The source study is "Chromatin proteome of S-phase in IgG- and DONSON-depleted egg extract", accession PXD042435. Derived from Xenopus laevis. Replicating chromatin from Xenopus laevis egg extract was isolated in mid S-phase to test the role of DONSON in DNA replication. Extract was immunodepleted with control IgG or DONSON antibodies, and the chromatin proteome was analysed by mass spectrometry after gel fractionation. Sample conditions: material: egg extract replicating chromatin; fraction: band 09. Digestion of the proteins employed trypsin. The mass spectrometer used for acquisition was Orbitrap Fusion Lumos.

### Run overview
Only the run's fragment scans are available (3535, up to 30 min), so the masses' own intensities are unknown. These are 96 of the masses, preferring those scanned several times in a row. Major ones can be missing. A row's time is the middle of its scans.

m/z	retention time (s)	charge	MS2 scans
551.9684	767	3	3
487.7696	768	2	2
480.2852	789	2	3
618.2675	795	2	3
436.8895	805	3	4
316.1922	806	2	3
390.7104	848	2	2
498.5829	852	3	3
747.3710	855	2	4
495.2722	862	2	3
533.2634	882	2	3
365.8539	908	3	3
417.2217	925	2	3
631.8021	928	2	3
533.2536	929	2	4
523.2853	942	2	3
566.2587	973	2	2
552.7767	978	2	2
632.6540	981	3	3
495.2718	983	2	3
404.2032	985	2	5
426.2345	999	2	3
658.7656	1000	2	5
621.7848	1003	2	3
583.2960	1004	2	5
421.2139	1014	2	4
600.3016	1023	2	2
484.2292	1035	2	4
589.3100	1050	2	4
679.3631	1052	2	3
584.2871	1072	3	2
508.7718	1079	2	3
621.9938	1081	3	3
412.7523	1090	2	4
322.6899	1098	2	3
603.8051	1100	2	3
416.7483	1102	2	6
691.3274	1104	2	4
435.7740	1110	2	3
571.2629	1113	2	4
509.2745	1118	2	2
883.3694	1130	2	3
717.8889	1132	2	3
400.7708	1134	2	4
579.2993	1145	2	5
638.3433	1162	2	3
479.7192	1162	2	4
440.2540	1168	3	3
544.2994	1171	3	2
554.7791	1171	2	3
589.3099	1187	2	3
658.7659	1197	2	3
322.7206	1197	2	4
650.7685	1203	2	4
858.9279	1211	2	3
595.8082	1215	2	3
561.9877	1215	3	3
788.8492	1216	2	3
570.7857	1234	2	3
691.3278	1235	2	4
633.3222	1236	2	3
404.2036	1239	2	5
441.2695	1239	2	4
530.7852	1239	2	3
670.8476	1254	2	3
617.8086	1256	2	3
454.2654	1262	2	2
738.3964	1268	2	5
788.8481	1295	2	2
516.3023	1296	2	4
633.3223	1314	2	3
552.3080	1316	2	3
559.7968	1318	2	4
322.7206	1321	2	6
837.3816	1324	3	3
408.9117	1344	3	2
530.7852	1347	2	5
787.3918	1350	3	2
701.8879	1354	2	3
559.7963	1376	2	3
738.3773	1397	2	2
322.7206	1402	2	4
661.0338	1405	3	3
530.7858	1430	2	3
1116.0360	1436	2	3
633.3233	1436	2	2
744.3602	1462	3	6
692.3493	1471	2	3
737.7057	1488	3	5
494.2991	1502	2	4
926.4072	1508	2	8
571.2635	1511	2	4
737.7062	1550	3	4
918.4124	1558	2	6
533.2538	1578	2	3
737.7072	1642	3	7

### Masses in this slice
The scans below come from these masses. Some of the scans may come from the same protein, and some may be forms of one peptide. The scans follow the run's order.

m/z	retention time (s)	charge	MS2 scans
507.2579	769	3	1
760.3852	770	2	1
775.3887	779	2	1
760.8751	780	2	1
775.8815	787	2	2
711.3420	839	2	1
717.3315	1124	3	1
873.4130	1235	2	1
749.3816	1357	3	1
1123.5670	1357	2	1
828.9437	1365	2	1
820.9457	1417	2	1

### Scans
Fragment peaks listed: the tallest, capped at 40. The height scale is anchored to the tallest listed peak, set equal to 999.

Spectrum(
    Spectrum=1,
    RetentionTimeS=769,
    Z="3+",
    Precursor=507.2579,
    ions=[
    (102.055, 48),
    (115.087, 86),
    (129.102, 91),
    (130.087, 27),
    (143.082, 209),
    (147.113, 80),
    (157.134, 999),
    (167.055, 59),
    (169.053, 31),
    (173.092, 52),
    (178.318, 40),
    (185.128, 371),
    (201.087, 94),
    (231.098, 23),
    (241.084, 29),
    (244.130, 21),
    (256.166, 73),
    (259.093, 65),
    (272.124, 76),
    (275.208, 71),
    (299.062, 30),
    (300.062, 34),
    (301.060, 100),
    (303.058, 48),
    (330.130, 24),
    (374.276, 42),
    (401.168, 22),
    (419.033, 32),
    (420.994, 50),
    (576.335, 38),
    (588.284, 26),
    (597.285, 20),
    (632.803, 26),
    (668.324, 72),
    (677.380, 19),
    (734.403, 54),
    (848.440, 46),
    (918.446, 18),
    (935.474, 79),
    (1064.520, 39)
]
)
Peak assignments: 147.113 is y1 +K; 275.208 is y2 +K; 374.276 is y3 +V; 576.335 is y5 +SD; 677.380 is y6 +T; 734.403 is y7 +G; 848.440 is y8 +N; 935.474 is y9 +S; 1064.520 is y10 +E; 597.285 is y11 2+ +E; 632.803 is y12 2+ +A; 668.324 is y13 2+ +A; 185.128 is b2 +AI; 256.166 is b3 +A; 129.102 is y1-H2O; 130.087 is y1-NH3; 918.446 is y9-NH3; 588.284 is y11-H2O 2+; 157.134 is a2; 115.087 is AA-CO internal; 143.082 is AA internal; 173.092 is AE-CO internal; 201.087 is AE internal; 231.098 is EE-CO internal; 241.084 is EE-H2O internal; 259.093 is EE internal; 272.124 is AAE internal; 330.130 is AEE internal; 401.168 is AAEE internal; 102.055 is imm(E)
Ranking:
- AIAAEESNGTSDVKK, almost certain, 99%

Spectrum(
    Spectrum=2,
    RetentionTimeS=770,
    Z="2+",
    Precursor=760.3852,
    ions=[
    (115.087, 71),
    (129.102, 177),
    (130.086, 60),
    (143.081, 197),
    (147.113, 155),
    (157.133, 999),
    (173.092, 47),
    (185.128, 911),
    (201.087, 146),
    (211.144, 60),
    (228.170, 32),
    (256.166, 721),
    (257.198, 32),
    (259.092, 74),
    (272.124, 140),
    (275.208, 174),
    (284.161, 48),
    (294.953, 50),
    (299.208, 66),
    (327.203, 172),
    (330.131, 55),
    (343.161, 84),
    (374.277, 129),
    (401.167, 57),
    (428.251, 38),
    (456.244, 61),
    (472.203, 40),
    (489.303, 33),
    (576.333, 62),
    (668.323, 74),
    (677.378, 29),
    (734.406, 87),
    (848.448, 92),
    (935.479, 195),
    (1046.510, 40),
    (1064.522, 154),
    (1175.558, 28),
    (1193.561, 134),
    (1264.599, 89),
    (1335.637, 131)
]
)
The same neutral mass as scan 1, in a different charge state and at about the same time. The peaks in common include that scan's y3, y5, y6, y7, y8, y9, y10 and y13 2+.
Peak assignments: 147.113 is y1 +K; 275.208 is y2 +K; 374.277 is y3 +V; 489.303 is y4 +D; 576.333 is y5 +S; 677.378 is y6 +T; 734.406 is y7 +G; 848.448 is y8 +N; 935.479 is y9 +S; 1064.522 is y10 +E; 1193.561 is y11 +E; 1264.599 is y12 +A; 1335.637 is y13 +A; 668.323 is y13 2+; 185.128 is b2 +AI; 256.166 is b3 +A; 327.203 is b4 +A; 456.244 is b5 +E; 129.102 is y1-H2O; 130.086 is y1-NH3; 257.198 is y2-H2O; 1046.510 is y10-H2O; 1175.558 is y11-H2O; 157.133 is a2; 228.170 is a3; 299.208 is a4; 428.251 is a5; 115.087 is AA-CO internal; 143.081 is AA internal; 173.092 is AE-CO internal; 201.087 is AE internal; 259.092 is EE internal; 272.124 is AAE internal; 330.131 is AEE internal; 401.167 is AAEE internal
Ranking:
- AIAAEESNGTSDVKK, almost certain, 99%

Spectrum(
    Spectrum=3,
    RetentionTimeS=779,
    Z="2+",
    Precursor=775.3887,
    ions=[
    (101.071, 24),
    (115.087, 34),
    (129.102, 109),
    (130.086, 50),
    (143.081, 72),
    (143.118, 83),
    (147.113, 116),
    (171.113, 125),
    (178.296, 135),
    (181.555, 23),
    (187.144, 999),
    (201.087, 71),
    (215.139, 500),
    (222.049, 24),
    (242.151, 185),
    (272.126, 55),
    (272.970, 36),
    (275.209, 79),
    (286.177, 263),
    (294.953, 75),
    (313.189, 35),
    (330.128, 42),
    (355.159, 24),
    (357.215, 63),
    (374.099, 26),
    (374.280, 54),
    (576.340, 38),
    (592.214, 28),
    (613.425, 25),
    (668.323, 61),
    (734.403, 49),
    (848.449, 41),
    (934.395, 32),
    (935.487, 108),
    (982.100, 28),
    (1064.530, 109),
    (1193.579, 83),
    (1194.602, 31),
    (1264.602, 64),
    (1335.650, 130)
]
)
Peak assignments: 147.113 is y1 +K; 275.209 is y2 +K; 374.280 is y3 +V; 576.340 is y5 +SD; 734.403 is y7 +GT; 848.449 is y8 +N; 935.487 is y9 +S; 1064.530 is y10 +E; 1193.579 is y11 +E; 1264.602 is y12 +A; 1335.650 is y13 +A; 668.323 is y13 2+; 215.139 is b2 +TI; 286.177 is b3 +A; 357.215 is b4 +A; 129.102 is y1-H2O; 130.086 is y1-NH3; 187.144 is a2; 115.087 is AA-CO internal; 143.081 is AA internal; 201.087 is AE internal; 272.126 is AAE internal
Ranking:
- TIAAEESNGTSDVKK, almost certain, 99%

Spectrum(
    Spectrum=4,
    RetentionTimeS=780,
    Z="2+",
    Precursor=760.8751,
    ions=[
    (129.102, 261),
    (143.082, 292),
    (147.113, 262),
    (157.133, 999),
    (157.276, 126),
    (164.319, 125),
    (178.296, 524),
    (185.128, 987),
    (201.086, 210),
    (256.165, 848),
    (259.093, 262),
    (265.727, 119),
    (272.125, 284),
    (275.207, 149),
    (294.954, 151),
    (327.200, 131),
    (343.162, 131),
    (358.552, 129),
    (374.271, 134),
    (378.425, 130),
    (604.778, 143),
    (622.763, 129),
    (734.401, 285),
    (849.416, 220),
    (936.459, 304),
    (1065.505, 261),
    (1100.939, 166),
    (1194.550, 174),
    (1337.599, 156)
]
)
Against scan 2, the neutral mass is about 0.98 Da heavier. Recurring here: scan 2's b2, b3, b4, y1, y2, y3 and y7. Moved by the same mass: scan 2's y8 to 849.416, y9 to 936.459, y10 to 1065.505, y11 to 1194.550.
Peak assignments: 147.113 is y1 +K; 275.207 is y2 +K; 374.271 is y3 +V; 734.401 is y7; 849.416 is y8 +N[Deamidated]; 936.459 is y9 +S; 1065.505 is y10 +E; 1194.550 is y11 +E; 185.128 is b2 +AI; 256.165 is b3 +A; 327.200 is b4 +A; 129.102 is y1-H2O; 157.133 is a2; 143.082 is AA internal; 201.086 is AE internal; 259.093 is EE internal; 272.125 is AAE internal
Ranking:
- AIAAEESN[Deamidated]GTSDVKK, almost certain, 98%

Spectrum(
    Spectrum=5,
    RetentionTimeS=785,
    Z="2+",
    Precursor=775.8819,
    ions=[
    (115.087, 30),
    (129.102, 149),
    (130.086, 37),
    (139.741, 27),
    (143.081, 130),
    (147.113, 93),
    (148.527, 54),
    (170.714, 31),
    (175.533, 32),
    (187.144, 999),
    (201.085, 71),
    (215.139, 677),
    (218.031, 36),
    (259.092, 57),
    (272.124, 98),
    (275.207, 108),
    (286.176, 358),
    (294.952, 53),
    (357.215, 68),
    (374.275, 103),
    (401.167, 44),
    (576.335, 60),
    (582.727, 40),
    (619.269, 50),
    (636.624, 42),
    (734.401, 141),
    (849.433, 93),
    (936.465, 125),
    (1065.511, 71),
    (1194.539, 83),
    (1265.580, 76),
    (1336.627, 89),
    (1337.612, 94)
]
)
Against scan 3, the neutral mass is about 0.99 Da heavier. The peaks in common include scan 3's b2, b3, b4, y1, y2, y3, y5 and y7. Shifted by that mass: scan 3's y8 to 849.433, y9 to 936.465, y10 to 1065.511, y11 to 1194.539, y12 to 1265.580.
Peak assignments: 147.113 is y1 +K; 275.207 is y2 +K; 374.275 is y3 +V; 576.335 is y5 +SD; 734.401 is y7 +GT; 849.433 is y8 +N[Deamidated]; 936.465 is y9 +S; 1065.511 is y10 +E; 1194.539 is y11 +E; 1265.580 is y12 +A; 1336.627 is y13 +A; 215.139 is b2 +TI; 286.176 is b3 +A; 357.215 is b4 +A; 129.102 is y1-H2O; 130.086 is y1-NH3; 187.144 is a2; 115.087 is AA-CO internal; 143.081 is AA internal; 201.085 is AE internal; 259.092 is EE internal; 272.124 is AAE internal; 401.167 is AAEE internal
Ranking:
- TIAAEESN[Deamidated]GTSDVKK, almost certain, 99%

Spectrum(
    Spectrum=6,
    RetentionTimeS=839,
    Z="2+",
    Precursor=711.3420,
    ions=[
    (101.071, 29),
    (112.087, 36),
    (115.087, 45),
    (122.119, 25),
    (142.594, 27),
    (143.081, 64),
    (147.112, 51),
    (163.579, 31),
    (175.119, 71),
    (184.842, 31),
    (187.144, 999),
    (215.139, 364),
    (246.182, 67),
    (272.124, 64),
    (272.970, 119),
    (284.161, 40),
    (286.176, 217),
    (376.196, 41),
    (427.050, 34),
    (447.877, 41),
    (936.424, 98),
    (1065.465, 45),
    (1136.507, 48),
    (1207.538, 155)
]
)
Relative to scan 3, the neutral mass is about 128.09 Da lighter. The peaks in common include scan 3's b2, b3 and y1. Shifted by that mass: that scan's y3 to 246.182 (y2 here), y10 to 936.424 (y9 here), y11 to 1065.465 (y10 here), y12 to 1136.507 (y11 here), y13 to 1207.538 (y12 here).
Peak assignments: 147.112 is y1 +K; 246.182 is y2 +V; 936.424 is y9; 1065.465 is y10 +E; 1136.507 is y11 +A; 1207.538 is y12 +A; 215.139 is b2 +TI; 286.176 is b3 +A; 187.144 is a2; 115.087 is AA-CO internal; 143.081 is AA internal; 272.124 is AAE internal
Ranking:
- TIAAEESNGTSDVK, highly likely, 90%

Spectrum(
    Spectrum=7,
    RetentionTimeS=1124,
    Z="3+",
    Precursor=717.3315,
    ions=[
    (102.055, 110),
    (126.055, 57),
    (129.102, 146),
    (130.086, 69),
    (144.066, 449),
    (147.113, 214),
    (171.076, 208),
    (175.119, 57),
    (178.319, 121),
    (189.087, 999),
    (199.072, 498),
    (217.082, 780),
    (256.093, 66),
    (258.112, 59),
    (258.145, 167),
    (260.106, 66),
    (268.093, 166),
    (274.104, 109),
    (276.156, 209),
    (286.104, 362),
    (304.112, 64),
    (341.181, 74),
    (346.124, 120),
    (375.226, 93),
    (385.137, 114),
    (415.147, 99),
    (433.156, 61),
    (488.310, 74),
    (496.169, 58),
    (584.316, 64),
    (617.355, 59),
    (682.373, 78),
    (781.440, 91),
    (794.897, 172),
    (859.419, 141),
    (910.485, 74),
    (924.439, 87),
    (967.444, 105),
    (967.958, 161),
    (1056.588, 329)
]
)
Peak assignments: 147.113 is y1 +K; 276.156 is y2 +E; 375.226 is y3 +V; 488.310 is y4 +L; 617.355 is y5 +E; 1056.588 is y9; 794.897 is y14 2+; 859.419 is y15 2+ +E; 967.444 is y17 2+ +SE; 217.082 is b2 +DT; 304.112 is b3 +S; 433.156 is b4 +E; 129.102 is y1-H2O; 130.086 is y1-NH3; 258.145 is y2-H2O; 584.316 is y10-NH3 2+; 199.072 is b2-H2O; 286.104 is b3-H2O; 415.147 is b4-H2O; 189.087 is a2; 256.093 is EGS-H2O internal; 260.106 is MQ internal; 274.104 is EGS internal; 341.181 is PDK internal; 346.124 is SEE internal; 682.373 is PDKVEL internal; 102.055 is imm(E)
Ranking:
- DTSEEGSEMQPDKVELVEK, almost certain, 99%

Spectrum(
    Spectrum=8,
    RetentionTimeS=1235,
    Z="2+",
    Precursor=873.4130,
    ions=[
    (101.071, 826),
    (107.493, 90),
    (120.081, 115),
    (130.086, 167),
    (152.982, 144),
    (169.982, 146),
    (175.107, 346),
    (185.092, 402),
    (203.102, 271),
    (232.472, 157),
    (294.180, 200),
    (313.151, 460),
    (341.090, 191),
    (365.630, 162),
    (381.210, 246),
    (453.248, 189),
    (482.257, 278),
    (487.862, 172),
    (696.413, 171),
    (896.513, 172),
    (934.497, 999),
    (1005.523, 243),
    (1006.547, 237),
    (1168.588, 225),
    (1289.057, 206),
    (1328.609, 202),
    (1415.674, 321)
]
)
Peak assignments: 294.180 is y2 +FK; 381.210 is y3 +S; 482.257 is y4 +T; 934.497 is y8; 1005.523 is y9 +A; 1168.588 is y10 +Y; 1328.609 is y11 +C[Carbamidomethyl]; 1415.674 is y12 +S; 203.102 is b2 +TT; 130.086 is y1-NH3; 185.092 is b2-H2O; 313.151 is b3-H2O; 175.107 is a2; 101.071 is imm(Q); 120.081 is imm(F)
Ranking:
- TTQSC[Carbamidomethyl]YAPQNLTSFK, almost certain, 99%

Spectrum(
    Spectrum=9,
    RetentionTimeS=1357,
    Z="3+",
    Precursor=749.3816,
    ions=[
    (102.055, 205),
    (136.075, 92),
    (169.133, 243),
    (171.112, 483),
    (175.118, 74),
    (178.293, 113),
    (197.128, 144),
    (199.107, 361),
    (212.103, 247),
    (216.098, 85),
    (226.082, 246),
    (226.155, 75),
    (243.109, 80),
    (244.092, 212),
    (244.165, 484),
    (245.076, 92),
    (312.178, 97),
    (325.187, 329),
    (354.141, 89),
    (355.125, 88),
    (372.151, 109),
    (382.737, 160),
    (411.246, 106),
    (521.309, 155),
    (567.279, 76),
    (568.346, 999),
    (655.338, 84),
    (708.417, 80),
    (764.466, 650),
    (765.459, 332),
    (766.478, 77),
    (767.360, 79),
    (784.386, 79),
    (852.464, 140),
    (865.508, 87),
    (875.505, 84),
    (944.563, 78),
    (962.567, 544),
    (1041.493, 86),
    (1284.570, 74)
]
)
Peak assignments: 244.165 is y2 +PK; 568.346 is y5 +PNL; 764.466 is y7 +PV; 382.737 is y7 2+; 865.508 is y8 +T; 962.567 is y9 +P; 171.112 is b2 +LG; 655.338 is b7; 784.386 is b8 +E; 1041.493 is b10 +EQ; 1284.570 is b12 +NE; 226.155 is y2-H2O; 944.563 is y9-H2O; 567.279 is b6-NH3; 767.360 is b8-NH3; 169.133 is PV-CO internal; 197.128 is PV internal; 199.107 is PT internal; 212.103 is PN internal; 216.098 is EN-CO internal; 226.082 is EN-H2O internal; 243.109 is QN internal; 244.092 is EN internal; 325.187 is PNL internal; 354.141 is EQN-H2O internal; 372.151 is EQN internal; 521.309 is PVPNL internal; 102.055 is imm(E)
Ranking:
- LGLGENAEEQNEPTPVPNLPK, highly likely, 90%

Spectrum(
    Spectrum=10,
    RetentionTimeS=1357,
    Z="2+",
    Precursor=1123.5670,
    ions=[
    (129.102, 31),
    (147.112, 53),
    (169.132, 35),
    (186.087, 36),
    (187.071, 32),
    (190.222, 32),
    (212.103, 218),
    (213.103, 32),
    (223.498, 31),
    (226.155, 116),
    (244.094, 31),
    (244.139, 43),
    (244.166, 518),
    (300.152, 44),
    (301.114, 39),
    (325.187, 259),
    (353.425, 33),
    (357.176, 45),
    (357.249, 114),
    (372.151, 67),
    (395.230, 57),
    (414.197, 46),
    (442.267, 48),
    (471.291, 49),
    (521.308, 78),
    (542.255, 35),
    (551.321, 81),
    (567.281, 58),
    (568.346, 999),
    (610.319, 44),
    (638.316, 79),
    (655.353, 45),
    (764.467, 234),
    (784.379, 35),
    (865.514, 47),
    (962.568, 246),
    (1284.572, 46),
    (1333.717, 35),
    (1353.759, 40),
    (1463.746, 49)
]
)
The same neutral mass as scan 9, in a different charge state and at about the same time. The peaks in common include that scan's b8, b12, y2, y5, y7, y8 and y9.
Peak assignments: 147.112 is y1 +K; 244.166 is y2 +P; 357.249 is y3 +L; 471.291 is y4 +N; 568.346 is y5 +P; 764.467 is y7 +PV; 865.514 is y8 +T; 962.568 is y9 +P; 1333.717 is y12 +QNE; 784.379 is b8; 1284.572 is b12; 129.102 is y1-H2O; 226.155 is y2-H2O; 551.321 is y5-NH3; 567.281 is b6-NH3; 638.316 is b7-NH3; 186.087 is NA internal; 187.071 is GE internal; 212.103 is PN internal; 244.094 is EN internal; 301.114 is GEN internal; 325.187 is PNL internal; 357.176 is GLGE internal; 372.151 is EQN internal; 395.230 is PTPV internal; 414.197 is LGEN internal; 521.308 is PVPNL internal; 213.103 is PN internal isotope
Ranking:
- LGLGENAEEQNEPTPVPNLPK, almost certain, 99%

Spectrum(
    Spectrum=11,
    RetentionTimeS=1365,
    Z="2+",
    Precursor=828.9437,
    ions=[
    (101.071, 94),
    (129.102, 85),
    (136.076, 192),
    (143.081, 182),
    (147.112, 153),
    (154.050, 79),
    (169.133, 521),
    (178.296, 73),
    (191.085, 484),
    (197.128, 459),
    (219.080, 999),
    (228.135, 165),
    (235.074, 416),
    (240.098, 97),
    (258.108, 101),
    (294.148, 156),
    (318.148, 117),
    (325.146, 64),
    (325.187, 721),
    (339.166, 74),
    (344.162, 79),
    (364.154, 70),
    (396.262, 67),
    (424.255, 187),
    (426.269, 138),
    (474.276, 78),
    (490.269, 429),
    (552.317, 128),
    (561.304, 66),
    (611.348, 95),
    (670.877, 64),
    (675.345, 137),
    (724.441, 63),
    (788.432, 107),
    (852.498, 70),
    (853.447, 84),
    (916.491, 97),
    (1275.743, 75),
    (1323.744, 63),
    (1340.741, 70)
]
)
Peak assignments: 147.112 is y1 +K; 294.148 is y2 +M[Oxidation]; 490.269 is y4 +PV; 561.304 is y5 +A; 675.345 is y6 +N; 788.432 is y7 +I; 916.491 is y8 +Q; 219.080 is b2 +SM; 318.148 is b3 +V; 129.102 is y1-H2O; 426.269 is y4-CH4SO; 611.348 is y6-CH4SO; 852.498 is y8-CH4SO; 1275.743 is y12-CH4SO; 191.085 is a2; 325.187 is PVQ internal; 344.162 is PVM[Oxidation] internal; 424.255 is VPVQ internal; 552.317 is PVQVQ internal; 101.071 is imm(Q)
Ranking:
- SMVPVQVQINAPVM[Oxidation]K, almost certain, 99%

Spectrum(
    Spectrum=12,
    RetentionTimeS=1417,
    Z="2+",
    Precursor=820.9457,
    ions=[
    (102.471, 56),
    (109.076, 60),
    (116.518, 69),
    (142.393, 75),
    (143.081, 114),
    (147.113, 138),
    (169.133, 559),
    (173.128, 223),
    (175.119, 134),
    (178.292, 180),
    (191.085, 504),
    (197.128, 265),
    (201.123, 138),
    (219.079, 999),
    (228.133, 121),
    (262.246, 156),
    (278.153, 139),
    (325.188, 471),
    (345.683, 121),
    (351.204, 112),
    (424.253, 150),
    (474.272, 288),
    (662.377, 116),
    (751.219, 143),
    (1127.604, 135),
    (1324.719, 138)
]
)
Relative to scan 11, this peptide measures about 16.00 Da lighter. The peaks in common include that scan's b2 and y1. Moved by the same mass: that scan's y2 to 278.153, y4 to 474.272.
Peak assignments: 147.113 is y1 +K; 278.153 is y2 +M; 474.272 is y4 +PV; 662.377 is y12 2+; 219.079 is b2 +SM; 191.085 is a2; 169.133 is VP-CO internal; 197.128 is VP internal; 228.133 is VQ internal; 325.188 is PVQ internal; 424.253 is VPVQ internal
Ranking:
- SMVPVQVQINAPVMK, highly likely, 90%

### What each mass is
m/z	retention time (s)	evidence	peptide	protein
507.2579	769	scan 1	AIAAEESNGTSDVKK	a variant or close relative of rcc1
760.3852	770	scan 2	AIAAEESNGTSDVKK	a variant or close relative of rcc1
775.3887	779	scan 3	TIAAEESNGTSDVKK	rcc1
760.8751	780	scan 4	AIAAEESN[Deamidated]GTSDVKK	a variant or close relative of rcc1
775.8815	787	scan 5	TIAAEESN[Deamidated]GTSDVKK	rcc1
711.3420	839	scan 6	TIAAEESNGTSDVK	rcc1
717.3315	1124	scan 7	DTSEEGSEMQPDKVELVEK	a variant or close relative of rcc1
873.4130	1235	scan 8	TTQSC[Carbamidomethyl]YAPQNLTSFK	a variant or close relative of rcc1
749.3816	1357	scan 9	LGLGENAEEQNEPTPVPNLPK	a variant or close relative of rcc1
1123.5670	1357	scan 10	LGLGENAEEQNEPTPVPNLPK	a variant or close relative of rcc1
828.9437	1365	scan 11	SMVPVQVQINAPVM[Oxidation]K	a variant or close relative of rcc1
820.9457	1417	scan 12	SMVPVQVQINAPVMK	a variant or close relative of rcc1

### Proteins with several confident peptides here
- Scans 1, 2, 3, 4, 5, 6, 7, 8, 9, 10, 11 and 12: 7 peptides of Regulator of chromosome condensation (rcc1, P25183) or of its close relatives.